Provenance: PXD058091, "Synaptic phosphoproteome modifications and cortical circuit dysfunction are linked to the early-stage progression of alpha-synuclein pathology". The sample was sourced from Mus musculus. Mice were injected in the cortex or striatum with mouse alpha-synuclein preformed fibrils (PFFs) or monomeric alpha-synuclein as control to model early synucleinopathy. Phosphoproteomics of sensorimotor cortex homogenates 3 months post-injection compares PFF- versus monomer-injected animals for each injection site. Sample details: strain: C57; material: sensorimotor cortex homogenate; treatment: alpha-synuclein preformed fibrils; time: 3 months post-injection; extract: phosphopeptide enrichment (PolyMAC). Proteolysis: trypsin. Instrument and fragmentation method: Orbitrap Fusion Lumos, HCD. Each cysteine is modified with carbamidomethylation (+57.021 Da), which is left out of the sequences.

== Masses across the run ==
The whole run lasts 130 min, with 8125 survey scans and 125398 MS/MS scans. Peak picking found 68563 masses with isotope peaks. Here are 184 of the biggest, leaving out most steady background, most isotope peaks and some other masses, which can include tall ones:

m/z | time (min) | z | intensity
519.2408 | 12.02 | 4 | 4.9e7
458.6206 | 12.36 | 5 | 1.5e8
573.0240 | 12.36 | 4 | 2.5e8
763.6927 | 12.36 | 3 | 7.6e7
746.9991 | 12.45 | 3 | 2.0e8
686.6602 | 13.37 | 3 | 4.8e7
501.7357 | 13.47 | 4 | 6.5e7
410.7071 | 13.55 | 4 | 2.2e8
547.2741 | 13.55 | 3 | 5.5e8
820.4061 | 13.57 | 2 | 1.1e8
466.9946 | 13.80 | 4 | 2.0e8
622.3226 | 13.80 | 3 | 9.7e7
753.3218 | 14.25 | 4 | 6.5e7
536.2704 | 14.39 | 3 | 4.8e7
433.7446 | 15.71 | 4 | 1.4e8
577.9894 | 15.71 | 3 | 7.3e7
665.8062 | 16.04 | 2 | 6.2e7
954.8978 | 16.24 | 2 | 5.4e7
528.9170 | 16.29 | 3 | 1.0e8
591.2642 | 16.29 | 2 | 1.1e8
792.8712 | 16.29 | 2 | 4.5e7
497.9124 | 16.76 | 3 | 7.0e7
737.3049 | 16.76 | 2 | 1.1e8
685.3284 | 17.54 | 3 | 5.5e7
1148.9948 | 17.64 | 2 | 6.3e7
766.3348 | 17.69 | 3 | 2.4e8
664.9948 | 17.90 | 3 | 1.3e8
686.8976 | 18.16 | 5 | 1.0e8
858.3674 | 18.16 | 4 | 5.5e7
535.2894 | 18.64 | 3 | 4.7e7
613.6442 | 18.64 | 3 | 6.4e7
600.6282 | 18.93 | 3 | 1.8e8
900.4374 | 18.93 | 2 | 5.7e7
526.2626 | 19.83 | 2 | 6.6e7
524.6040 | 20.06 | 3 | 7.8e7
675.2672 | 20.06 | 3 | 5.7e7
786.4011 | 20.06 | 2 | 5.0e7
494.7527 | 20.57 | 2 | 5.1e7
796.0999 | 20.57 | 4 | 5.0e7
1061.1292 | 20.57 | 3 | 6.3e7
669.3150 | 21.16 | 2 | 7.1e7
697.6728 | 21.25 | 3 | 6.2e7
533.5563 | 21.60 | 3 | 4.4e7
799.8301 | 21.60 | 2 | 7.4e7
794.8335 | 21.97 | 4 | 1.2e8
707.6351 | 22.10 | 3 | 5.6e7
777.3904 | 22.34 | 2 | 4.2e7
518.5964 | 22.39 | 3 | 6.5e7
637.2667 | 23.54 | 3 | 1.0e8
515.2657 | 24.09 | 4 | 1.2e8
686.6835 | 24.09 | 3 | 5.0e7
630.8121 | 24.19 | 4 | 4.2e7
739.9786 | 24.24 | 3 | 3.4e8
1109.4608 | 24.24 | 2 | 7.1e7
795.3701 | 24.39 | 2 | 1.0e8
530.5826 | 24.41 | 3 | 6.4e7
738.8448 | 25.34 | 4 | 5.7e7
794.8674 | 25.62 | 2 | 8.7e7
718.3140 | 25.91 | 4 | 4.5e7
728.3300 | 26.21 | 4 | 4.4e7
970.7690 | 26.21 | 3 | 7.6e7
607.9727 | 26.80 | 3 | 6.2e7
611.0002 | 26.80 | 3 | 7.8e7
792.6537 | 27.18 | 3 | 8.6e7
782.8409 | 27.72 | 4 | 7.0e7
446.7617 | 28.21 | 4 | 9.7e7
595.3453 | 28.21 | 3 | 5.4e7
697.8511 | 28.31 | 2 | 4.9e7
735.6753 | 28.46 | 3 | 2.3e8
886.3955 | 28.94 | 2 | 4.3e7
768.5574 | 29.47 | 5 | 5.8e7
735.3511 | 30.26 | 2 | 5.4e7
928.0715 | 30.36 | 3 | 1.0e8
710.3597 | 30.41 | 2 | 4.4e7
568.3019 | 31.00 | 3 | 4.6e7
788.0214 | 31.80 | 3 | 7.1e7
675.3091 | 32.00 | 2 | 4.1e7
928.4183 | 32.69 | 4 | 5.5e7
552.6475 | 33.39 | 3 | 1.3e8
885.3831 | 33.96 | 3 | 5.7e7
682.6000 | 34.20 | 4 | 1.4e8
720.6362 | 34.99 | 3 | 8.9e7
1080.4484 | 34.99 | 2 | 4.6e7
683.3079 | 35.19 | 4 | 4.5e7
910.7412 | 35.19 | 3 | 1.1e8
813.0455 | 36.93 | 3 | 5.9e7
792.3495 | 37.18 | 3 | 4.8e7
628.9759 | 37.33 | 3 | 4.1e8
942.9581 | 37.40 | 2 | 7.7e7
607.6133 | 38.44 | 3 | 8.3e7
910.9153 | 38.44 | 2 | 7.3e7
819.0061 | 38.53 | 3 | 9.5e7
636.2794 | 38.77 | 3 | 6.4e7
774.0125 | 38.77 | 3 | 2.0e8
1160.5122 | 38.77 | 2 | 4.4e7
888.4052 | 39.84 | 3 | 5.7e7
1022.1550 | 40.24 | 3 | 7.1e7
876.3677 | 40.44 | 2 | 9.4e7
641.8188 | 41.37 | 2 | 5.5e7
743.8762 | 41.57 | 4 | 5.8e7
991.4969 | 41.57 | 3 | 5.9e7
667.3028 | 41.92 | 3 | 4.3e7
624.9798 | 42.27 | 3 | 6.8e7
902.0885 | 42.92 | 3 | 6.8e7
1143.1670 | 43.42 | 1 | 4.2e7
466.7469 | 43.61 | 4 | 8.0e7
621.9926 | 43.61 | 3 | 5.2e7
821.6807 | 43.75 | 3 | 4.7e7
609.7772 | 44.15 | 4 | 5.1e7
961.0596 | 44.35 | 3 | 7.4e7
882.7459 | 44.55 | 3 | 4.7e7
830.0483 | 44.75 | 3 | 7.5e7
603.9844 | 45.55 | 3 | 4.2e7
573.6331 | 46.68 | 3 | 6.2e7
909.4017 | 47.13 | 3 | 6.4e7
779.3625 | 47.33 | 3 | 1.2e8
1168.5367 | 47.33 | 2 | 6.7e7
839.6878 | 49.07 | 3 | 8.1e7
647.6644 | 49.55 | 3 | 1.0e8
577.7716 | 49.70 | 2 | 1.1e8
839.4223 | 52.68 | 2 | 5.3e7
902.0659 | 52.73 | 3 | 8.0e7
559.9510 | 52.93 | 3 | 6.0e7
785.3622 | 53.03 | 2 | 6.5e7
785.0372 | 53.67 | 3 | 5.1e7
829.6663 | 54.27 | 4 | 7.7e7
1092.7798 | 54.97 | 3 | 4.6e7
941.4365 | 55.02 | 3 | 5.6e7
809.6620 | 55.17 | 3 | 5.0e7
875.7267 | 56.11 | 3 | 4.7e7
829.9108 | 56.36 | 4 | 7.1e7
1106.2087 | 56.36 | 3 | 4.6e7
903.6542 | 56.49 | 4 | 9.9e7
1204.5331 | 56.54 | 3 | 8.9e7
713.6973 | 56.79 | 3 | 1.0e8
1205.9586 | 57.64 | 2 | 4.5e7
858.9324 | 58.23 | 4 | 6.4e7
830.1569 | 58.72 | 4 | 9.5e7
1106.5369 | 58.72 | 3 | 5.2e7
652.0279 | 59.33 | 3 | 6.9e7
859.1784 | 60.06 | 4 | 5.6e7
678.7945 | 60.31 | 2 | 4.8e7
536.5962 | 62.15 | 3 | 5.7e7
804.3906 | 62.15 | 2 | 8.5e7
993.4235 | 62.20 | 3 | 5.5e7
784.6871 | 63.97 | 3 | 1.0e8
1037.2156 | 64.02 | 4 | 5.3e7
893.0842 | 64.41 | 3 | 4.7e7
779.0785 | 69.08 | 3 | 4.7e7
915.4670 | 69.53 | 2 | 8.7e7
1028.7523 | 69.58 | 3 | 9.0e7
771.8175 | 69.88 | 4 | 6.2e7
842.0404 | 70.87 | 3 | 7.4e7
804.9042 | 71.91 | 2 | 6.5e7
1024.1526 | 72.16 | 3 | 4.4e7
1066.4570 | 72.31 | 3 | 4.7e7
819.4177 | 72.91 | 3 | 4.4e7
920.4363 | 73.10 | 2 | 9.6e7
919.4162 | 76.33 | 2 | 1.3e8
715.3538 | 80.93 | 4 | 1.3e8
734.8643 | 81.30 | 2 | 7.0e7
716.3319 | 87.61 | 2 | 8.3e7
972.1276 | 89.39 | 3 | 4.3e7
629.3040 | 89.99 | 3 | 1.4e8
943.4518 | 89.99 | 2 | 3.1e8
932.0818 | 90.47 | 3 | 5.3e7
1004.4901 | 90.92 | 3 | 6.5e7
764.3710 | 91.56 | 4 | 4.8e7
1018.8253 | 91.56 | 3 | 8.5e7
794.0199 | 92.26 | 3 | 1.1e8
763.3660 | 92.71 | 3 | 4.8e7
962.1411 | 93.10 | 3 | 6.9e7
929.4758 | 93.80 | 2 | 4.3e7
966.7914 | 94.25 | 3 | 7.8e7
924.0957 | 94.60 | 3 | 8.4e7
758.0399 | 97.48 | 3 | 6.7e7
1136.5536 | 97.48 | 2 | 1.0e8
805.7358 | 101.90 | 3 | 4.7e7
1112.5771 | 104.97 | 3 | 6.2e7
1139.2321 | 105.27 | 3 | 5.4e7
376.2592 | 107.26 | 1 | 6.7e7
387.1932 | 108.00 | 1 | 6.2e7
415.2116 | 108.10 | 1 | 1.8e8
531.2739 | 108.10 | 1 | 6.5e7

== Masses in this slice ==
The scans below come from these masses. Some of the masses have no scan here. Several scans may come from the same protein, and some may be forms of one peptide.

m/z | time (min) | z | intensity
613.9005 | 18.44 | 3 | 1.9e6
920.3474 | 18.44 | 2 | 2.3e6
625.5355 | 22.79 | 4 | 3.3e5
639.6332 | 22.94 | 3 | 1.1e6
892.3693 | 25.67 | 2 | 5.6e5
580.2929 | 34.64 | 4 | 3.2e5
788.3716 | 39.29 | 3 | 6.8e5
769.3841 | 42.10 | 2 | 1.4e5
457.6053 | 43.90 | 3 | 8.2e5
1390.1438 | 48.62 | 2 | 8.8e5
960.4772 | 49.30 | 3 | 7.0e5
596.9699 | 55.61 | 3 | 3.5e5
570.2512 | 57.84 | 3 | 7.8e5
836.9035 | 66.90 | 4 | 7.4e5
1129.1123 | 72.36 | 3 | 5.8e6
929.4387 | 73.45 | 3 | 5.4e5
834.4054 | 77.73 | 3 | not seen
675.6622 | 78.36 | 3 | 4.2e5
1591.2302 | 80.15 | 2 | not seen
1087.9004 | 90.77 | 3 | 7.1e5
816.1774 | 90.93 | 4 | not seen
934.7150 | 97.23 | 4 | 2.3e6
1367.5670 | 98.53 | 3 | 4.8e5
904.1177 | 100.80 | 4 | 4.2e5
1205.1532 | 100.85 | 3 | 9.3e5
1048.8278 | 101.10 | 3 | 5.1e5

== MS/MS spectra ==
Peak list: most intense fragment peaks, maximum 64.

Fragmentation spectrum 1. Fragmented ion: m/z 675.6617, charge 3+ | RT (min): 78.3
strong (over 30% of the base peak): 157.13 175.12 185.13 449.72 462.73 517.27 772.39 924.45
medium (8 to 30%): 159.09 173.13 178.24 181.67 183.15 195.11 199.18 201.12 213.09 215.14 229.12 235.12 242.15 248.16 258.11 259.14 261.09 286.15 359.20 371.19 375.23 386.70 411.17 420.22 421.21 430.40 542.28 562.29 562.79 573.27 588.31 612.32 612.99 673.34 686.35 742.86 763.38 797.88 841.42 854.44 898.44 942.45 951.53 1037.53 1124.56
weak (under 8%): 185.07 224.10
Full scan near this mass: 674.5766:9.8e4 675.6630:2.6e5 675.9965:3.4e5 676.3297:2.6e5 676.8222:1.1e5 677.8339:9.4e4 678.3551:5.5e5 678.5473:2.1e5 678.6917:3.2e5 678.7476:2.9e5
Assigned peaks: y1+ +R = 175.12 | y4+ +ASS = 420.22 | y5+ +P = 517.27 | y5++ = 259.14 | y6+ +A = 588.31 | y8+ +PS = 772.39 | y8++ = 386.70 | b2+ +LA = 185.13 | b6+ = 686.35 | y9-H3PO4+ = 841.42 | y9-H3PO4++ = 421.21 | b8-H2O+ = 854.44 | a2+ = 157.13 | internal IQE = 371.19
Candidates, best first:
#1 LAIQEMVSLTS[Phospho]PSAPASSR (secure, 98%)
Source protein: Liprin-alpha-3 (Ppfia3, P60469)

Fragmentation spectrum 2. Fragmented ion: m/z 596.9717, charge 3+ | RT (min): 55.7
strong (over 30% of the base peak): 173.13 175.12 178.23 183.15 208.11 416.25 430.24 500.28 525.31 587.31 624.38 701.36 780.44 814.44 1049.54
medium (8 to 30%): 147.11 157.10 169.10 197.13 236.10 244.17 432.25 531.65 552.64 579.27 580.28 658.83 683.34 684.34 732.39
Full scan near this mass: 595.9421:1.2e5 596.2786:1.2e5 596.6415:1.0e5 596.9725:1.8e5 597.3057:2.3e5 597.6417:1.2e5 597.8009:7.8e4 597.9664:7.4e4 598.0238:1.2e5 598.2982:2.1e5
Assigned peaks: y1+ +R = 175.12 | y4+ +PLD = 500.28 | y5+ +S = 587.31 | y6+ +N = 701.36 | y7+ +L = 814.44 | b5+ = 525.31 | b6+ +V = 624.38 | b8-H3PO4+ = 780.44
Candidates, best first:
#1 RIPSAVSS[Phospho]PLNSPLDR (uncertain, 60%)
#2 RIPSAVS[Phospho]SPLNSPLDR (uncertain, 40%)
The doubt is over which residue is modified.
Source protein: Nuclear pore complex protein Nup153 (Nup153, E9Q3G8)

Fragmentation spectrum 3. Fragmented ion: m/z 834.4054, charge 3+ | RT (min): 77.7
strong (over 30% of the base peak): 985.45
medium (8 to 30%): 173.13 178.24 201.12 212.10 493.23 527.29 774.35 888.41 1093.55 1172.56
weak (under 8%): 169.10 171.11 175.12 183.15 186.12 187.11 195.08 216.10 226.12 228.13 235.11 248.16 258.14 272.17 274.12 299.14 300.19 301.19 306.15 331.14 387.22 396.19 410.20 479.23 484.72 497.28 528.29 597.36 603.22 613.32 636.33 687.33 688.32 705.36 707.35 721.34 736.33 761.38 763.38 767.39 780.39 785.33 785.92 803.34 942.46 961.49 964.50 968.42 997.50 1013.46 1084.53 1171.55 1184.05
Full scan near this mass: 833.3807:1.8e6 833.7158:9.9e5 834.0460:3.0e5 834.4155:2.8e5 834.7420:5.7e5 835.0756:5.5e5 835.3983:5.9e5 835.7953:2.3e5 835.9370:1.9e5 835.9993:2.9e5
Assigned peaks: y1+ +R = 175.12 | y2+ +P = 272.17 | y5+ +PAS = 527.29 | y6+ +C = 687.33 | y7+ +S = 774.35 | y8+ +N = 888.41 | y9+ +P = 985.45 | y9++ = 493.23 | y10+ +V = 1084.53 | y11+ +S = 1171.55 | b2+ +SL = 201.12 | b3+ +V = 300.19 | b4+ +S = 387.22 | b6+ +PI = 597.36 | y9-NH3+ = 968.42 | y9-NH3++ = 484.72 | y15-H2O++ = 763.38 | a2+ = 173.13 | internal PA = 169.10 | internal VS = 187.11 | internal PN = 212.10 | internal PNS = 299.14
Candidates, best first:
#1 SLVSPIPS[Phospho]PTGTISVPNSCPASPR (uncertain, 45%)
#2 SLVSPIPSPTGT[Phospho]ISVPNSCPASPR (outside chance, 30%)
#3 SLVSPIPSPT[Phospho]GTISVPNSCPASPR (outside chance, 20%)
The doubt is over which residue is modified.
Source protein: Forkhead box protein K1 (Foxk1, P42128)

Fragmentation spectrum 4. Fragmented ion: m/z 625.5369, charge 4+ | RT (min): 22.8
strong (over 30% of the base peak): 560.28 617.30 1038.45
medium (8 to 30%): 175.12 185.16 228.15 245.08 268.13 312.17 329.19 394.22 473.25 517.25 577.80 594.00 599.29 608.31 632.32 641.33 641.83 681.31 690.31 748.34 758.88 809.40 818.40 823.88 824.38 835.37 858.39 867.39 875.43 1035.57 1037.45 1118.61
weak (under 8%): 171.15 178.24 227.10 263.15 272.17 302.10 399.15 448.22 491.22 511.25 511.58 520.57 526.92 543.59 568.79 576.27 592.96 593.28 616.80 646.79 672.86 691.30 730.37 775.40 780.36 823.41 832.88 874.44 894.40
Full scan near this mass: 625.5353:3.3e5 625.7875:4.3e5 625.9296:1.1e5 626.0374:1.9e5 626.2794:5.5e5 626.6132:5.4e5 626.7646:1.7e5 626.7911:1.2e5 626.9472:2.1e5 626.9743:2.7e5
Assigned peaks: y1+ +R = 175.12 | y3+ +PG = 329.19 | y5+ +GS = 473.25 | y6+ +S = 560.28 | y7+ +G = 617.30 | y8+ +M = 748.34 | y9+ +S = 835.37 | b2+ +RA = 228.15 | b12++ = 646.79 | b13++ +S = 690.31 | b16++ +PTS = 832.88 | y3-NH3+ = 312.17 | y7-H2O+ = 599.29 | b4-H3PO4+ = 394.22 | b13-H3PO4++ = 641.33 | b13-H2O++ = 681.31 | b15-H2O++ = 780.36 | b16-H2O++ = 823.88 | b16-NH3++ = 824.38 | b17-H2O++ = 867.39 | b13-H3PO4++ M+1 = 641.83
Candidates, best first:
#1 RAPS[Phospho]PTAHLHSGSPTSSMGSGSPGR (favoured, 80%)
#2 anything else (outside chance, 20%)
Source protein: RIMS binding protein 2 (Rimbp2, A0A5F8MPV6), if the peptide is right

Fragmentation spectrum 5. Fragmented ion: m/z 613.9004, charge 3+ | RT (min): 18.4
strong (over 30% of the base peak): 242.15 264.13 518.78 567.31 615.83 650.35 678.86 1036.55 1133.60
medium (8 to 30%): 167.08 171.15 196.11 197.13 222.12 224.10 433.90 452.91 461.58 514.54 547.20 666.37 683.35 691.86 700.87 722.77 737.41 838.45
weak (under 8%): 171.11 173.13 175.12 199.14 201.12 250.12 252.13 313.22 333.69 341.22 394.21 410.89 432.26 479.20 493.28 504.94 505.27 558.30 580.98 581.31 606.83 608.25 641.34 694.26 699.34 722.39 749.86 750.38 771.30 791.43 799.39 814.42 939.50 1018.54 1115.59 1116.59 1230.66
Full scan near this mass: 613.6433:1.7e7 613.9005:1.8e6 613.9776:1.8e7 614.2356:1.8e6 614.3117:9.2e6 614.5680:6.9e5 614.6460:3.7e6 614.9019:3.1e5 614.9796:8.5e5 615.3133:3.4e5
Assigned peaks: y1+ +R = 175.12 | y4+ +GCS = 479.20 | y5+ +E = 608.25 | y14+++ = 547.20 | b2+ +LS = 201.12 | y12-H3PO4++ = 694.26 | y13-H3PO4++ = 722.77 | y14-H3PO4++ = 771.30 | a2+ = 173.13
Candidates, best first:
#1 LSPGS[Phospho]EEDEAHEGCSR (probable, 85%)
#2 anything else (outside chance, 15%)
Source protein: Isoform 4 of Synaptotagmin-7 (Syt7, Q9R0N7-4) (or a close relative)

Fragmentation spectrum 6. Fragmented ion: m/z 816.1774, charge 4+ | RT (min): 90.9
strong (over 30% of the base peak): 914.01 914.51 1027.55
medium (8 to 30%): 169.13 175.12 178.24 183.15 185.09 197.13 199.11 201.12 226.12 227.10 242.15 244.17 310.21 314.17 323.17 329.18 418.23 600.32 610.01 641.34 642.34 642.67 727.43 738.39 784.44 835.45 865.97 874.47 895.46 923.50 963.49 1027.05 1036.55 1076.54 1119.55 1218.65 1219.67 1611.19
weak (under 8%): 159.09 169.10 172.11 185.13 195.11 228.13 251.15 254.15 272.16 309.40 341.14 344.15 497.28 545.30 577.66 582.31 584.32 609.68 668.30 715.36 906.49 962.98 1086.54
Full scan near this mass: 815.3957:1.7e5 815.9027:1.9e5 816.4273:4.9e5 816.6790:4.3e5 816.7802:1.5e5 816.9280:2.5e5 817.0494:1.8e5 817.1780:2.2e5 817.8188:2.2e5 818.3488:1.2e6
Assigned peaks: y1+ +R = 175.12 | y6+ = 584.32 | y7+ +G = 641.34 | y8+ +P = 738.39 | y9+ +P = 835.45 | y9++ = 418.23 | y19++ = 962.98 | y19+++ = 642.34 | b3+ +GAL = 242.15 | b4+ +S = 329.18 | y19-H3PO4++ = 914.01 | y21-H3PO4++ = 1027.05 | internal ALS = 272.16 | internal PVL = 310.21 | y19++ M+1 = 963.49 | y21-H3PO4++ M+1 = 1027.55
Candidates, best first:
#1 GALSPVLMLSAAPEPPPRPPPALS[Phospho]PPGPGSAPR (probable, 90%)
Source protein: Tetratricopeptide repeat protein 9B (Ttc9b, Q9D6E4)

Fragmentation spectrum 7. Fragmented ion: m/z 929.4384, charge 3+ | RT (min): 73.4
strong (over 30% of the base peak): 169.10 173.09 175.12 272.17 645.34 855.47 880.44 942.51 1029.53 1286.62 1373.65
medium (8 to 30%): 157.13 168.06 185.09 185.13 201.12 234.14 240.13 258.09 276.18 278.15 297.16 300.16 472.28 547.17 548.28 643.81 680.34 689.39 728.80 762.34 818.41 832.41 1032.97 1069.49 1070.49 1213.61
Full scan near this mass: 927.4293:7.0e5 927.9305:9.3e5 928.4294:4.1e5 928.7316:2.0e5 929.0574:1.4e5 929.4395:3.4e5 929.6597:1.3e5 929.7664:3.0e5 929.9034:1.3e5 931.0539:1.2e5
Assigned peaks: y1+ +R = 175.12 | y2+ +P = 272.17 | y4+ +FE = 548.28 | y5+ +P = 645.34 | y7+ +PL = 855.47 | y8+ +S = 942.51 | y9+ +S = 1029.53 | y11+ +PC = 1286.62 | y11++ = 643.81 | y12+ +S = 1373.65 | b2+ +AL = 185.13 | a2+ = 157.13 | internal PA = 169.10 | internal AT = 173.09 | internal PS = 185.09 | internal PC = 258.09 | internal PAQ = 297.16
Candidates, best first:
#1 ALATPSTPPNS[Phospho]PAQSPCSSPLPFEPR (outside chance, 30%)
#2 ALAT[Phospho]PSTPPNSPAQSPCSSPLPFEPR (outside chance, 30%)
#3 ALATPST[Phospho]PPNSPAQSPCSSPLPFEPR (outside chance, 15%)
#4 ALATPS[Phospho]TPPNSPAQSPCSSPLPFEPR (outside chance, 10%)
#5 anything else (outside chance, 15%)
The doubt is over which residue is modified.
Source protein: Trafficking protein, kinesin binding 2 (Trak2, Q6P9N8)

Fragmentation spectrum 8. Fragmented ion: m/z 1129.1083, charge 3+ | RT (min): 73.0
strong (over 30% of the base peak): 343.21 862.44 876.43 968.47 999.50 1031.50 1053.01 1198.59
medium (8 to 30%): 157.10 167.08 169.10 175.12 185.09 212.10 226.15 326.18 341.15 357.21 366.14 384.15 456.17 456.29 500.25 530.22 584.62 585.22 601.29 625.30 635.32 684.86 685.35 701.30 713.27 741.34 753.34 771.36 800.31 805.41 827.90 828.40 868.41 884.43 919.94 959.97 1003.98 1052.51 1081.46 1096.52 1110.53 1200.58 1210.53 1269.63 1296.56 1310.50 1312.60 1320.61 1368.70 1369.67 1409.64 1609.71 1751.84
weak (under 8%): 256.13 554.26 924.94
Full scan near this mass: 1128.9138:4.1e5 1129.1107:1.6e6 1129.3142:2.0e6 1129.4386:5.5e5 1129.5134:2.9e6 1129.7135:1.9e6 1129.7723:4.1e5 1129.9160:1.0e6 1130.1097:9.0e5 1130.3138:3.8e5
Assigned peaks: y5+ = 701.30 | y10+ = 1310.50
Candidates, best first:
#1 T[Phospho]PDTDFTGHSLFDSDVEMDDYTDHEQCK (uncertain, 40%)
#2 TPDTDFTGHS[Phospho]LFDSDVEMDDYTDHEQCK (outside chance, 10%)
#3 TPDTDFTGHSLFDS[Phospho]DVEMDDYTDHEQCK (outside chance, 5%)
#4 anything else (uncertain, 45%)
The doubt is over which residue is modified.
Source protein: Failed axon connections homolog (Faxc, Q3UMF9), if the peptide is right

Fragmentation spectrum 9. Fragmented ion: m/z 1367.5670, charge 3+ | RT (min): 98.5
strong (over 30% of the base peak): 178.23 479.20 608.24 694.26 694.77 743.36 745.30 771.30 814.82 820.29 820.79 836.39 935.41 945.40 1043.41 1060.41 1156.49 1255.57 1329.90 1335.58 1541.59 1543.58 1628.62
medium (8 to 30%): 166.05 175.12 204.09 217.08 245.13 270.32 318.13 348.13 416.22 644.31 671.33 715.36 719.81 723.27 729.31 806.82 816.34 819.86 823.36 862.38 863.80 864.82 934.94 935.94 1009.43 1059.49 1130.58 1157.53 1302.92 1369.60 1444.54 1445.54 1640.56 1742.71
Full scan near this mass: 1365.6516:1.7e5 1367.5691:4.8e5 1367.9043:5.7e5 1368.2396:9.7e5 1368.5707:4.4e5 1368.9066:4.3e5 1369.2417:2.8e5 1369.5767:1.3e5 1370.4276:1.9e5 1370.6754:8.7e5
Assigned peaks: y1+ +R = 175.12 | y4+ +GCS = 479.20 | y5+ +E = 608.24 | y6+ +H = 745.30 | y7+ +A = 816.34 | y8+ +E = 945.40 | y9+ +D = 1060.41 | y14++ = 820.29 | y15++ +S = 863.80 | b9+ = 1043.41 | b10+ +L = 1156.49 | b11+ +V = 1255.57 | b12+ +N = 1369.60 | b18++ = 1009.43 | y12-H3PO4++ = 694.26 | y13-H3PO4+ = 1444.54 | y14-H3PO4+ = 1541.59 | y14-H3PO4++ = 771.30 | y15-H3PO4+ = 1628.62 | y15-H3PO4++ = 814.82 | b6-H3PO4+ = 644.31 | b7-H3PO4+ = 743.36 | b13-H2O++ = 719.81 | b17-NH3++ = 935.41 | internal SE = 217.08 | internal ML = 245.13 | internal TSE = 318.13 | internal NSLT = 416.22 | y12-H3PO4++ M+1 = 694.77 | y14++ M+1 = 820.79 | y13-H3PO4+ M+1 = 1445.54
Candidates, best first:
#1 TETRSS[Phospho]VSDLVNSLTSEMLMLSPGS[Phospho]EEDEAHEGCSR (uncertain, 40%)
#2 TETRS[Phospho]SVSDLVNSLTSEMLMLSPGS[Phospho]EEDEAHEGCSR (outside chance, 30%)
#3 TET[Phospho]RSSVSDLVNSLTSEMLMLSPGS[Phospho]EEDEAHEGCSR (outside chance, 15%)
#4 TETRSSVS[Phospho]DLVNSLTSEMLMLSPGS[Phospho]EEDEAHEGCSR (outside chance, 5%)
The doubt is over which residue is modified.
Source protein: Isoform 4 of Synaptotagmin-7 (Syt7, Q9R0N7-4) (or a close relative)

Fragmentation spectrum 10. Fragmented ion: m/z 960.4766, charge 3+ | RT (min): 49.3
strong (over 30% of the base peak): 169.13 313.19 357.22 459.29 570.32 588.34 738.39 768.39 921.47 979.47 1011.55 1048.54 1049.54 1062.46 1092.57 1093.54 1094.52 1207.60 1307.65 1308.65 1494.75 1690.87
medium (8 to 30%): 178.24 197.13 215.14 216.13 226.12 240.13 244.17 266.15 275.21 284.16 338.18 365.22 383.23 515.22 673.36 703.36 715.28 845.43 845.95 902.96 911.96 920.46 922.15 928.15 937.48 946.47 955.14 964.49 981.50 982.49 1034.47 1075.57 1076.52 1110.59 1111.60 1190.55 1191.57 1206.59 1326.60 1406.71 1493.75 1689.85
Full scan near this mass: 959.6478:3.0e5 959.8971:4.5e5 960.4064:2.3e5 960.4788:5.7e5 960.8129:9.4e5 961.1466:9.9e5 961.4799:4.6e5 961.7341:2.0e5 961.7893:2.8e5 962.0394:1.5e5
Assigned peaks: y2+ +KK = 275.21 | y4+ +PS = 459.29 | y5+ +E = 588.34 | y6+ +D = 703.36 | y8+ +FE = 979.47 | y10+ +IN = 1206.59 | y11+ +T = 1307.65 | y12+ +V = 1406.71 | y13+ +S = 1493.75 | y15+ +PV = 1689.85 | y15++ = 845.43 | b3+ +VTR = 357.22 | b9+ = 1062.46 | b10+ +K = 1190.55 | y5-H2O+ = 570.32 | b7-H3PO4+ = 738.39 | b9-H3PO4+ = 964.49 | b10-H3PO4+ = 1092.57 | a9+ = 1034.47 | internal PVS-H2O = 266.15 | internal PVS = 284.16 | internal PSK = 313.19 | internal PVSV = 383.23 | y10+ M+1 = 1207.60 | y11+ M+1 = 1308.65
Candidates, best first:
#1 VTRPNTS[Phospho]PEKPVSVTINFEDEPSKK (favoured, 70%)
#2 VTRPNT[Phospho]SPEKPVSVTINFEDEPSKK (outside chance, 25%)
The doubt is over which residue is modified.
Source protein: Sodium bicarbonate cotransporter 3 (Slc4a7, Q8BTY2)

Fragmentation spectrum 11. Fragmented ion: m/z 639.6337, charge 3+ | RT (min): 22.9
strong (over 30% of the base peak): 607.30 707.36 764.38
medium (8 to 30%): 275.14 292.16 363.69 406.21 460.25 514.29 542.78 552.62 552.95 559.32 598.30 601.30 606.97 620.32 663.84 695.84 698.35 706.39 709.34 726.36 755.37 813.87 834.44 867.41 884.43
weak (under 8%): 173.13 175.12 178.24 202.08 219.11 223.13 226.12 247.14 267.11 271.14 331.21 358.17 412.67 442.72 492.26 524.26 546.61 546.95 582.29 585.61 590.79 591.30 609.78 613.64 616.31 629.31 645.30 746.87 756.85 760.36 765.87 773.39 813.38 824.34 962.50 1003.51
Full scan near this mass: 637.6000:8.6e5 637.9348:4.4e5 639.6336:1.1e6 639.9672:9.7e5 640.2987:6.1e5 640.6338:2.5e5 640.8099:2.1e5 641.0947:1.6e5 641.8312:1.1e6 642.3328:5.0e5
Assigned peaks: y1+ +R = 175.12 | y4++ +GRG = 223.13 | y7+ +PDS[Phospho] = 824.34 | y7++ = 412.67 | y15++ = 813.38 | b2+ +YK = 292.16 | b3+ +N = 406.21 | y5-H3PO4+ = 514.29 | y6-H3PO4+ = 629.31 | y7-H3PO4+ = 726.36 | y7-H3PO4++ = 363.69 | y9-H3PO4+ = 884.43 | y9-H3PO4++ = 442.72 | y10-H3PO4++ = 492.26 | y11-H3PO4++ = 542.78 | y12-H3PO4++ = 607.30 | y13-H3PO4++ = 663.84 | y14-H3PO4++ = 707.36 | y15-H3PO4++ = 764.38 | b2-NH3+ = 275.14 | parent-H3PO4+++ = 606.97 | internal NS = 202.08
Candidates, best first:
#1 YKNSLETVGTPDS[Phospho]GRGR (secure, 99%)
Source protein: Isoform 4 of Synaptotagmin-7 (Syt7, Q9R0N7-4) (or a close relative)

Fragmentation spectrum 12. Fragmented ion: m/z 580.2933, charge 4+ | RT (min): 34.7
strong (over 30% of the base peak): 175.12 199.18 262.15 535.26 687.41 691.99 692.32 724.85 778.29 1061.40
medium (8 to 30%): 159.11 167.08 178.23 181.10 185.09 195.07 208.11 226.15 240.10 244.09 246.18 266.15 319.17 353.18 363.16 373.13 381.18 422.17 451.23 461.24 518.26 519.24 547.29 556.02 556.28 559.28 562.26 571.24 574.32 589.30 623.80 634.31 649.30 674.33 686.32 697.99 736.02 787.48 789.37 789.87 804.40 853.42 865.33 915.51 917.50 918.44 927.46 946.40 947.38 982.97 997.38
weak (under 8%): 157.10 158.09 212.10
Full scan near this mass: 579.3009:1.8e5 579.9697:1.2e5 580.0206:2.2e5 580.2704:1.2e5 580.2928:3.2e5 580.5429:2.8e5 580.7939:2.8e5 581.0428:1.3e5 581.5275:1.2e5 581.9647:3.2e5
Assigned peaks: y1+ +R = 175.12 | y2+ +S = 262.15 | y9++ = 559.28 | y10++ +E = 623.80 | y11++ +T = 674.33 | y12++ +T = 724.85 | y13++ +E = 789.37 | y14++ +K = 853.42 | y17+++ +QEE = 697.99 | y1-NH3+ = 158.09 | a2+ = 199.18 | y13++ M+1 = 789.87
Candidates, best first:
#1 LIQEEKETTEQRAEELESR (secure, 99%)
Source protein: Liprin-alpha-3 (Ppfia3, P60469)

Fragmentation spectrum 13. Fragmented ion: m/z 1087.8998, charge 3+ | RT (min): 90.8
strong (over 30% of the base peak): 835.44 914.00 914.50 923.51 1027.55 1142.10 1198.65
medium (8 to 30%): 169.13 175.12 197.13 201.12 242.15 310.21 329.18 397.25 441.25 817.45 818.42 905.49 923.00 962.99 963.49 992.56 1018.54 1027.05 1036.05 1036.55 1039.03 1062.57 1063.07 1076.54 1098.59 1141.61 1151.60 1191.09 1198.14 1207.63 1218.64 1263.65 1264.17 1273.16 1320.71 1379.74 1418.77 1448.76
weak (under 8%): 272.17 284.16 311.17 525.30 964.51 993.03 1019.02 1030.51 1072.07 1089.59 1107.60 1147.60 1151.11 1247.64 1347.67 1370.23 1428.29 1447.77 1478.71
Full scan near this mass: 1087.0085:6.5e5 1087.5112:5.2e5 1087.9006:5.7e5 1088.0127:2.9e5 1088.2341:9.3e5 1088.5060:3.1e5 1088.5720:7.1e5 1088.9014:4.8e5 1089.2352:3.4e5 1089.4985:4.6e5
The same neutral mass as scan 6, in a different charge state and at about the same time. Shared peaks include scan 6's b3+, b4+, y1+, y9+ and y19++.
Assigned peaks: y1+ +R = 175.12 | y2+ +P = 272.17 | y9+ = 835.44 | y19++ = 962.99 | b3+ +GAL = 242.15 | b4+ +S = 329.18 | b6+ +PV = 525.30 | y9-NH3+ = 818.42 | y15-H3PO4+ = 1379.74 | y19-H3PO4++ = 914.00 | y21-H3PO4++ = 1027.05 | y22-H3PO4++ = 1062.57 | y24-H3PO4++ = 1141.61 | y25-H3PO4++ = 1198.14 | y26-H3PO4++ = 1263.65 | b4-H2O+ = 311.17 | internal SPV = 284.16 | internal PVL = 310.21 | internal LSPV = 397.25 | internal PVLM = 441.25 | y19-H3PO4++ M+1 = 914.50 | y21-H3PO4++ M+1 = 1027.55 | y22-H3PO4++ M+1 = 1063.07 | y24-H3PO4++ M+1 = 1142.10 | y25-H3PO4++ M+1 = 1198.65
Candidates, best first:
#1 GALSPVLMLSAAPEPPPRPPPALS[Phospho]PPGPGSAPR (probable, 90%)
Source protein: Tetratricopeptide repeat protein 9B (Ttc9b, Q9D6E4)

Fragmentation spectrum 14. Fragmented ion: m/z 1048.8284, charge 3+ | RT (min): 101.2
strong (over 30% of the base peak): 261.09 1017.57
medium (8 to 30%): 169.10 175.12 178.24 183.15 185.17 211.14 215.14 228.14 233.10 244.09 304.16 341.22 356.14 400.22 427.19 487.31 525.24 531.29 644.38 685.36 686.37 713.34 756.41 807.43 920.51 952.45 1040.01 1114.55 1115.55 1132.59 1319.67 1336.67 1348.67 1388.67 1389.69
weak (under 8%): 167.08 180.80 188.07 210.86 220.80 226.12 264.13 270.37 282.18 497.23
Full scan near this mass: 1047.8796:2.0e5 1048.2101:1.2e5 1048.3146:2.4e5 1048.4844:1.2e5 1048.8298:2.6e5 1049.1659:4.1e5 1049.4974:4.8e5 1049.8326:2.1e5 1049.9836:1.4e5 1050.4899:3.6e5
Assigned peaks: y1+ +R = 175.12 | y2+ +E = 304.16 | y4+ +NI = 531.29 | y5+ +I = 644.38 | y6+ +Y = 807.43 | y7+ +L = 920.51 | y8+ +P = 1017.57 | y9+ +D = 1132.59 | b2+ +ME = 261.09 | y3-NH3+ = 400.22 | y9-NH3+ = 1115.55 | a2+ = 233.10 | internal PL-CO = 183.15 | internal PL = 211.14 | internal NI = 228.14 | internal EN = 244.09 | internal NIL = 341.22
Candidates, best first:
#1 MELENILGHLS[Phospho]VLS[Phospho]TSQDPLYINIER (outside chance, 25%)
#2 MELENILGHLS[Phospho]VLSTS[Phospho]QDPLYINIER (outside chance, 20%)
#3 MELENILGHLSVLS[Phospho]TS[Phospho]QDPLYINIER (outside chance, 15%)
#4 MELENILGHLS[Phospho]VLST[Phospho]SQDPLYINIER (outside chance, 15%)
#5 anything else (outside chance, 25%)
The doubt is over which residue is modified.
Source protein: Tyrosine-protein kinase receptor TYRO3 (Tyro3, P55144), if the peptide is right

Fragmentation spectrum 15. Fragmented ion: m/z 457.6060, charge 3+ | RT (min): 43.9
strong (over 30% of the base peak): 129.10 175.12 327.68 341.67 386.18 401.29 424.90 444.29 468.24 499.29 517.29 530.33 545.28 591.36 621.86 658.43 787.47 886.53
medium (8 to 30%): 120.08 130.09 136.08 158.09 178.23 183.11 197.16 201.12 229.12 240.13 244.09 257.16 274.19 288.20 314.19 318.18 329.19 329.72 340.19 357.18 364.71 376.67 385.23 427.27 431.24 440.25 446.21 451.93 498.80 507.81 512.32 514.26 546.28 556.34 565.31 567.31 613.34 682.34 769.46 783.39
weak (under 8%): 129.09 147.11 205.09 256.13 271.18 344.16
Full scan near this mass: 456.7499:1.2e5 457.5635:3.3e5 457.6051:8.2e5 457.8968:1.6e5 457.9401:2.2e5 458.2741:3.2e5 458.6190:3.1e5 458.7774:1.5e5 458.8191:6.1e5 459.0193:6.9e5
Assigned peaks: y1+ +R = 175.12 | y2+ +L = 288.20 | y3+ +L = 401.29 | y4+ +E = 530.33 | y5+ +K = 658.43 | y5++ = 329.72 | y6+ +E = 787.47 | y7+ +V = 886.53 | y9++ +DQ = 565.31 | y10++ +L = 621.86 | y1-NH3+ = 158.09 | y2-NH3+ = 271.18 | y4-H2O+ = 512.32 | y6-H2O+ = 769.46 | y6-H2O++ = 385.23 | y8-H2O++ = 498.80 | y8-NH3++ = 499.29 | y10-NH3++ = 613.34 | b3-NH3+ = 340.19 | b4-NH3+ = 468.24 | b5-NH3+ = 567.31 | parent-NH3+++ = 451.93 | internal LD-CO = 201.12 | internal LD = 229.12 | internal DQ = 244.09 | internal LDQ = 357.18
Candidates, best first:
#1 KLDQVEKELLR (secure, 99%)
Source protein: ATP synthase peripheral stalk subunit OSCP, mitochondrial (Atp5po, Q9DB20)

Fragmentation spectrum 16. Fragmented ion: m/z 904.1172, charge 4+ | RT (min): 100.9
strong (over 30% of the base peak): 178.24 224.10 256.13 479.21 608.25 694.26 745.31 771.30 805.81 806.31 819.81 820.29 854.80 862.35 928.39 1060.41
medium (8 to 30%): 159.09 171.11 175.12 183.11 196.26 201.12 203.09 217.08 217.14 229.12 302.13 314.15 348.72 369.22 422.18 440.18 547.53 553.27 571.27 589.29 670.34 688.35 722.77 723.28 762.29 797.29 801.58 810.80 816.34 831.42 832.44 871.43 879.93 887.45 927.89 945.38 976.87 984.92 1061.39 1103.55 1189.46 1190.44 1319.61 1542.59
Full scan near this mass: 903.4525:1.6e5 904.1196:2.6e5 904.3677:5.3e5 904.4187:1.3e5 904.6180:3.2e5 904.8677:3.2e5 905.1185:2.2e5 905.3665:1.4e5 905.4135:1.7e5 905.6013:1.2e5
Against scan 5, this peptide measures about 1773.76 Da heavier. Recurring here: that scan's y1+, y4+ and y5+.
Assigned peaks: y1+ +R = 175.12 | y3+ +CS = 422.18 | y4+ +G = 479.21 | y5+ +E = 608.25 | y6+ +H = 745.31 | y7+ +A = 816.34 | y8+ +E = 945.38 | y9+ +D = 1060.41 | y10+ +E = 1189.46 | y11+++ +E = 440.18 | y14++ +PGS[Phospho] = 820.29 | b6+ = 589.29 | b7+ +V = 688.35 | b11+ = 1103.55 | b13+ +SE = 1319.61 | y12-H3PO4++ = 694.26 | y13-H3PO4++ = 722.77 | y14-H3PO4++ = 771.30 | y15-H3PO4++ = 854.80 | y17-H3PO4++ = 976.87 | b3-H2O+ = 256.13 | b6-H2O+ = 571.27 | b7-H2O+ = 670.34 | b9-H2O+ = 871.43 | internal SL-H2O = 183.11 | internal SL = 201.12 | internal SE = 217.08 | internal VSD = 302.13
Candidates, best first:
#1 SSVSDLVNSLTSEMLMLS[Phospho]PGS[Phospho]EEDEAHEGCSR (secure, 99%)
Source protein: Isoform 4 of Synaptotagmin-7 (Syt7, Q9R0N7-4) (or a close relative)

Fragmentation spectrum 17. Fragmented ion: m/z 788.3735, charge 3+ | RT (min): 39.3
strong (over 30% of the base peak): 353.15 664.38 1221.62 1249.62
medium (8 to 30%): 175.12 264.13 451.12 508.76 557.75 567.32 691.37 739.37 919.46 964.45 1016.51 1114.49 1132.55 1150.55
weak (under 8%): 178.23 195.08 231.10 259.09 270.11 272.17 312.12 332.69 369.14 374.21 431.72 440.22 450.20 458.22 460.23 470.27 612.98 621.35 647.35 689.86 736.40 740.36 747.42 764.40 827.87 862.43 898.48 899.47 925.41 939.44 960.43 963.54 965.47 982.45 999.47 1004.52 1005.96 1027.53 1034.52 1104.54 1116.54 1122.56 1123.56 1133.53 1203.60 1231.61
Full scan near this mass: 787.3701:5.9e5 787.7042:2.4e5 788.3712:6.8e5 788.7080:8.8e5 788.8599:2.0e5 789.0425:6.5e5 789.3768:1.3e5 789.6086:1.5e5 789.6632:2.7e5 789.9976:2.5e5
Assigned peaks: y1+ +R = 175.12 | y2+ +P = 272.17 | y4+ +PT = 470.27 | y5+ +P = 567.32 | y6+ +P = 664.38 | y6++ = 332.69 | y10+ = 1114.49 | y10++ = 557.75 | y18++ = 939.44 | b2+ +EE = 259.09 | b7+ = 739.37 | b10+ +GEG = 982.45 | b12+ +PA = 1150.55 | b13+ +V = 1249.62 | y6-NH3+ = 647.35 | y7-H3PO4+ = 747.42 | y7-H3PO4++ = 374.21 | y8-H3PO4+ = 862.43 | y8-H3PO4++ = 431.72 | y9-H3PO4+ = 919.46 | y9-H3PO4++ = 460.23 | y10-H3PO4+ = 1016.51 | y10-H3PO4++ = 508.76 | b3-H2O+ = 312.12 | b4-H2O+ = 369.14 | b10-H2O+ = 964.45 | b12-H2O+ = 1132.55 | b12-NH3+ = 1133.53 | b13-H2O+ = 1231.61 | a2+ = 231.10 | a12+ = 1122.56 | a13+ = 1221.62 | internal PGD = 270.11 | internal PGDT[Phospho] = 451.12 | a12+ M+1 = 1123.56
Candidates, best first:
#1 EEAGVPRGEGPAVPGDT[Phospho]PPPTPR (secure, 99%)
Source protein: Liprin-alpha-3 (Ppfia3, P60469)

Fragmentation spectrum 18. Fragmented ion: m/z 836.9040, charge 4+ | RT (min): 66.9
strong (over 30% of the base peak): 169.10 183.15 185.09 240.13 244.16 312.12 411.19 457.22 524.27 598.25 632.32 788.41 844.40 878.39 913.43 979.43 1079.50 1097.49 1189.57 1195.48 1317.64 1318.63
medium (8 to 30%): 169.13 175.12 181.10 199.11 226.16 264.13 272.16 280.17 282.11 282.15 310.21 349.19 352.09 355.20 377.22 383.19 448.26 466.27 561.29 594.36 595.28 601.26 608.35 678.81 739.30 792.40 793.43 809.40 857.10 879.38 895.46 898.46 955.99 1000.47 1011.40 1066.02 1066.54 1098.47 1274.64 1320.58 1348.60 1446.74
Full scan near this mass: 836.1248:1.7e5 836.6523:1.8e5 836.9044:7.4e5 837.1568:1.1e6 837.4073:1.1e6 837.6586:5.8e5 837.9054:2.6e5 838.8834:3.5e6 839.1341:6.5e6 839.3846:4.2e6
Assigned peaks: y1+ +R = 175.12 | y7++ = 411.19 | y8+ +G = 878.39 | y9+ +T = 979.43 | y11+ +PL = 1189.57 | y11++ = 595.28 | y15++ = 792.40 | b2+ +TP = 199.11 | b2-H2O+ = 181.10
Candidates, best first:
#1 TPASSSETARPSNS[Phospho]PPLPPSLPLTGTAEEESR picked at isotope +1 (outside chance, 15%)
#2 TPAS[Phospho]SSETARPSNSPPLPPSLPLTGTAEEESR picked at isotope +1 (outside chance, 10%)
#3 T[Phospho]PASSSETARPSNSPPLPPSLPLTGTAEEESR picked at isotope +1 (outside chance, 10%)
#4 TPASS[Phospho]SETARPSNSPPLPPSLPLTGTAEEESR picked at isotope +1 (outside chance, 10%)
#5 anything else (uncertain, 55%)
The doubt is over which residue is modified.
Source protein: Echinoderm microtubule-associated protein-like 4 (Eml4, Q3UMY5), if the peptide is right

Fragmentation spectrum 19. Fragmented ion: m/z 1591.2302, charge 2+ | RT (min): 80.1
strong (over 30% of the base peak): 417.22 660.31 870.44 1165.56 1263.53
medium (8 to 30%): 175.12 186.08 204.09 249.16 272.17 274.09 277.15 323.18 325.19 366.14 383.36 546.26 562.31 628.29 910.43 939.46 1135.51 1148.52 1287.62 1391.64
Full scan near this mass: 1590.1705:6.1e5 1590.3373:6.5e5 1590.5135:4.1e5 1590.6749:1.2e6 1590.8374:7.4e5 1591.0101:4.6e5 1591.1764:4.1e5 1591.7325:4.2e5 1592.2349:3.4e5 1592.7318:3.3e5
Assigned peaks: y1+ +R = 175.12 | y3+ +NQ = 417.22 | y4+ +E = 546.26 | y5+ +N = 660.31 | y7+ +PL = 870.44 | y10+ +PES[Phospho] = 1263.53 | b2+ +YI = 277.15 | y8-H3PO4+ = 939.46 | y10-H3PO4+ = 1165.56 | a2+ = 249.16 | internal PLN = 325.19
Candidates, best first:
#1 YIFSPGGLSESPGQLEQQPES[Phospho]PLNENQR (probable, 90%)
Source protein: Tyrosine-protein kinase receptor TYRO3 (Tyro3, P55144)

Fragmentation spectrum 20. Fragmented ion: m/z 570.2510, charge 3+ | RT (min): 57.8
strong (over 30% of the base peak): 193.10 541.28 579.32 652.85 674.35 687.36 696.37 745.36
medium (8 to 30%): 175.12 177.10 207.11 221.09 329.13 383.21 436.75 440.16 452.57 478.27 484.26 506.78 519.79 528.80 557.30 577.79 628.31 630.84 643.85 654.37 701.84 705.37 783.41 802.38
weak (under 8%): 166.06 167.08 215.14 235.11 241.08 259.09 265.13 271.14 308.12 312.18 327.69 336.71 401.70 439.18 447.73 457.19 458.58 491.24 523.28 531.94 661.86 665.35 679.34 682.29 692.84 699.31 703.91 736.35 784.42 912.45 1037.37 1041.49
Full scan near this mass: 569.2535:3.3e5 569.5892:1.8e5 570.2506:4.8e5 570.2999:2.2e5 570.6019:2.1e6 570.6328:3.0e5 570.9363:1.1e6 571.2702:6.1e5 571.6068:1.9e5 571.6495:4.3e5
Assigned peaks: y1+ +R = 175.12 | y2+ +H = 312.18 | y3+ +A = 383.21 | y4+ +T = 484.26 | y5+ +G = 541.28 | y5++ = 271.14 | y6+ +L = 654.37 | y6++ = 327.69 | y7+ +E = 783.41 | y8+ +E = 912.45 | y9+ +E = 1041.49 | y10++ +L = 577.79 | y5-H2O+ = 523.28 | y8-H2O++ = 447.73 | b3-H3PO4+ = 329.13 | b4-H3PO4+ = 457.19 | b6-H3PO4+ = 699.31 | b8-H2O+ = 1037.37
Candidates, best first:
#1 QMS[Phospho]QLEEELGTAHR (secure, 99%)
Source protein: Liprin-alpha-3 (Ppfia3, P60469)

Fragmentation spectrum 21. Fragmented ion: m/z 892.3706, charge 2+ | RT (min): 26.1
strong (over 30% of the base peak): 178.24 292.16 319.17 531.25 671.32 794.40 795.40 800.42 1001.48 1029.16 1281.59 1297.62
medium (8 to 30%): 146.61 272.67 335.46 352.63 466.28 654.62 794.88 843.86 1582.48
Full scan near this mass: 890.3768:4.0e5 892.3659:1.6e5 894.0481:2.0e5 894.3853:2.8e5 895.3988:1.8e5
Assigned peaks: y3+ +SGR = 319.17 | y5+ +PD = 531.25 | b2+ +YK = 292.16 | y7-H3PO4+ = 671.32
Candidates, best first:
#1 YKNSLET[Phospho]VGT[Phospho]PDSGR (uncertain, 50%)
#2 YKNS[Phospho]LETVGT[Phospho]PDSGR (outside chance, 35%)
The doubt is over which residue is modified.
Source protein: Isoform 4 of Synaptotagmin-7 (Syt7, Q9R0N7-4) (or a close relative)

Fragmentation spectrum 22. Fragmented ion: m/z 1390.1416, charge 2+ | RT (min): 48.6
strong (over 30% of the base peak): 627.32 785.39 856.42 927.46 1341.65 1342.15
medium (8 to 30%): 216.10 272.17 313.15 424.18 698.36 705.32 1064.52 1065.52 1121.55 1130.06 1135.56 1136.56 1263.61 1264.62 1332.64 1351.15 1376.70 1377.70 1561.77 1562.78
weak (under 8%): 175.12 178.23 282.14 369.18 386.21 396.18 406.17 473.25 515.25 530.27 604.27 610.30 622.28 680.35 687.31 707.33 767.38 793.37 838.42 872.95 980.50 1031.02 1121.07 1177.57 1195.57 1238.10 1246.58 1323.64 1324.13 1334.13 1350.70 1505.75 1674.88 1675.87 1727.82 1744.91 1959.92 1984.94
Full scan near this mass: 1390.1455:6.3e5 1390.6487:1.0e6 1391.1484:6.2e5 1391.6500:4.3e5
Assigned peaks: y1+ +R = 175.12 | y2+ +P = 272.17 | y3+ +N = 386.21 | y4+ +S = 473.25 | y5+ +G = 530.27 | y6+ +P = 627.32 | y7+ +A = 698.36 | y8+ +S = 785.39 | y9+ +A = 856.42 | y10+ +A = 927.46 | y11+ +H = 1064.52 | y12+ +A = 1135.56 | y13+ +Q = 1263.61 | y14+ +L = 1376.70 | y16+ +GQ = 1561.77 | y17+ +L = 1674.88 | b4+ = 424.18 | b6+ +PT = 622.28 | y3-NH3+ = 369.18 | y6-NH3+ = 610.30 | y7-H2O+ = 680.35 | y8-H2O+ = 767.38 | y9-H2O+ = 838.42 | y13-NH3+ = 1246.58 | b4-H2O+ = 406.17 | b6-H2O+ = 604.27 | b7-H2O+ = 705.32 | a4+ = 396.18 | internal SQ = 216.10 | internal PSQ = 313.15 | internal PTTSQ = 515.25 | y11+ M+1 = 1065.52 | y12+ M+1 = 1136.56 | y13+ M+1 = 1264.62 | y14+ M+1 = 1377.70 | y16+ M+1 = 1562.78
Candidates, best first:
#1 [Gln->pyro-Glu]-QPSQPTTSQS[Phospho]LGQLQAHAASAPGSNPR (uncertain, 40%)
#2 [Gln->pyro-Glu]-QPSQPTT[Phospho]SQSLGQLQAHAASAPGSNPR (outside chance, 30%)
#3 [Gln->pyro-Glu]-QPSQPTTS[Phospho]QSLGQLQAHAASAPGSNPR (outside chance, 25%)
#4 [Gln->pyro-Glu]-QPSQPT[Phospho]TSQSLGQLQAHAASAPGSNPR (outside chance, 5%)
The doubt is over which residue is modified.
Source protein: Isoform 4 of Synaptotagmin-7 (Syt7, Q9R0N7-4) (or a close relative)

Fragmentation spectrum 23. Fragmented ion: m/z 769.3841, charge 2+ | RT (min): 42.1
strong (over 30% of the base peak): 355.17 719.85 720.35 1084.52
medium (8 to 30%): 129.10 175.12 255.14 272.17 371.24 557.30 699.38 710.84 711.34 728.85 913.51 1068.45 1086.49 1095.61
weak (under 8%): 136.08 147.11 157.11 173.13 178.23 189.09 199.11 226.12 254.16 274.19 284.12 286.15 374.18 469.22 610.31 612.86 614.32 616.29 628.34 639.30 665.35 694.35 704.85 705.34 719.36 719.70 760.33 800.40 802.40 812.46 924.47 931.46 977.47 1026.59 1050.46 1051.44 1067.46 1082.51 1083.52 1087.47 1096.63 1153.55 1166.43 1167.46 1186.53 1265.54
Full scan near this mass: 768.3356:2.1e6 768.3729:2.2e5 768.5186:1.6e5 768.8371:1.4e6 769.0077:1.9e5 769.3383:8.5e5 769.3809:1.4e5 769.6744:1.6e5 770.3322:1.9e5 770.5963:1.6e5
Assigned peaks: y1+ +R = 175.12 | y2+ +V = 274.19 | y5+ +PGE = 557.30 | y6+ +A = 628.34 | y7+ +A = 699.38 | y8+ +L = 812.46 | y9+ +T = 913.51 | y10+ +L = 1026.59 | y1-H2O+ = 157.11 | y11-H3PO4+ = 1095.61 | a2+ = 189.09
Candidates, best first:
#1 SEKS[Phospho]LTLAAPGEVR (uncertain, 45%)
#2 S[Phospho]EKSLTLAAPGEVR (uncertain, 45%)
The doubt is over which residue is modified.
Source protein: Potassium voltage-gated channel subfamily A member 6 (Kcna6, Q61923)

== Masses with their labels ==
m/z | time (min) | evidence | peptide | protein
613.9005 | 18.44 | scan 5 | LSPGS[Phospho]EEDEAHEGCSR | Syt7 (or a close relative)
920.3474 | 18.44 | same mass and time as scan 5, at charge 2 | LSPGS[Phospho]EEDEAHEGCSR | Syt7 (or a close relative)
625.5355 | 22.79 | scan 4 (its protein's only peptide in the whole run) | RAPS[Phospho]PTAHLHSGSPTSSMGSGSPGR (uncertain) | Rimbp2, if the peptide is right (rests on one peptide)
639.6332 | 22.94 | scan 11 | YKNSLETVGTPDS[Phospho]GRGR | Syt7 (or a close relative)
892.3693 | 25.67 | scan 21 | YKNSLET[Phospho]VGT[Phospho]PDSGR (site uncertain) | Syt7 (or a close relative)
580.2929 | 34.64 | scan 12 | LIQEEKETTEQRAEELESR | Ppfia3
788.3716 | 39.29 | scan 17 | EEAGVPRGEGPAVPGDT[Phospho]PPPTPR | Ppfia3
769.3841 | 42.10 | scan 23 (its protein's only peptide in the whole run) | SEKS[Phospho]LTLAAPGEVR (site uncertain) | Kcna6 (rests on one peptide)
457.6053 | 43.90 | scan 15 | KLDQVEKELLR | Atp5po
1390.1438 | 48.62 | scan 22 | [Gln->pyro-Glu]-QPSQPTTSQS[Phospho]LGQLQAHAASAPGSNPR (site uncertain) | Syt7 (or a close relative)
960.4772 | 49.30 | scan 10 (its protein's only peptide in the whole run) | VTRPNTS[Phospho]PEKPVSVTINFEDEPSKK (site uncertain) | Slc4a7 (rests on one peptide)
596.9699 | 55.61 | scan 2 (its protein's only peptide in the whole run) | RIPSAVSS[Phospho]PLNSPLDR (site uncertain) | Nup153 (rests on one peptide)
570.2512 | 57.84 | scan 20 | QMS[Phospho]QLEEELGTAHR | Ppfia3
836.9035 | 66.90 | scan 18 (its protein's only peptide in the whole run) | TPASSSETARPSNS[Phospho]PPLPPSLPLTGTAEEESR picked at isotope +1 (only a guess) | Eml4, if the peptide is right (rests on one peptide)
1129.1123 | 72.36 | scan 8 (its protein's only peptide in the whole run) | T[Phospho]PDTDFTGHSLFDSDVEMDDYTDHEQCK (only a guess) | Faxc, if the peptide is right (rests on one peptide)
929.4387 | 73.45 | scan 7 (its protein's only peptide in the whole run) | ALATPSTPPNS[Phospho]PAQSPCSSPLPFEPR (site uncertain) | Trak2 (rests on one peptide)
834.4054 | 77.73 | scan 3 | SLVSPIPS[Phospho]PTGTISVPNSCPASPR (site uncertain) | Foxk1
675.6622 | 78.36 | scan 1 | LAIQEMVSLTS[Phospho]PSAPASSR | Ppfia3
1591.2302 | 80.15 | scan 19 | YIFSPGGLSESPGQLEQQPES[Phospho]PLNENQR | Tyro3
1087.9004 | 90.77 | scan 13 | GALSPVLMLSAAPEPPPRPPPALS[Phospho]PPGPGSAPR | Ttc9b
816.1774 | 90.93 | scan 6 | GALSPVLMLSAAPEPPPRPPPALS[Phospho]PPGPGSAPR | Ttc9b
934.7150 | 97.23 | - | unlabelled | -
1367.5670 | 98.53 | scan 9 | TETRSS[Phospho]VSDLVNSLTSEMLMLSPGS[Phospho]EEDEAHEGCSR (site uncertain) | Syt7 (or a close relative)
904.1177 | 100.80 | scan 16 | SSVSDLVNSLTSEMLMLS[Phospho]PGS[Phospho]EEDEAHEGCSR | Syt7 (or a close relative)
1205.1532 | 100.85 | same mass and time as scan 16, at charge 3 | SSVSDLVNSLTSEMLMLS[Phospho]PGS[Phospho]EEDEAHEGCSR | Syt7 (or a close relative)
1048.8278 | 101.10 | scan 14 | MELENILGHLS[Phospho]VLS[Phospho]TSQDPLYINIER (only a guess) | Tyro3, if the peptide is right

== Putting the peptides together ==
- Scans 1, 12, 17 and 20: 4 peptides of Liprin-alpha-3 (Ppfia3, P60469). These scans cover residues 262-275, 619-637, 698-720 and 896-914 of its 1194 residues.
- Scans 5, 9, 11, 16, 21 and 22: 6 peptides of Isoform 4 of Synaptotagmin-7 (Syt7, Q9R0N7-4). These scans cover residues 49-65, 120-146 and 262-297 of its 567 residues. Each could also come from a close relative.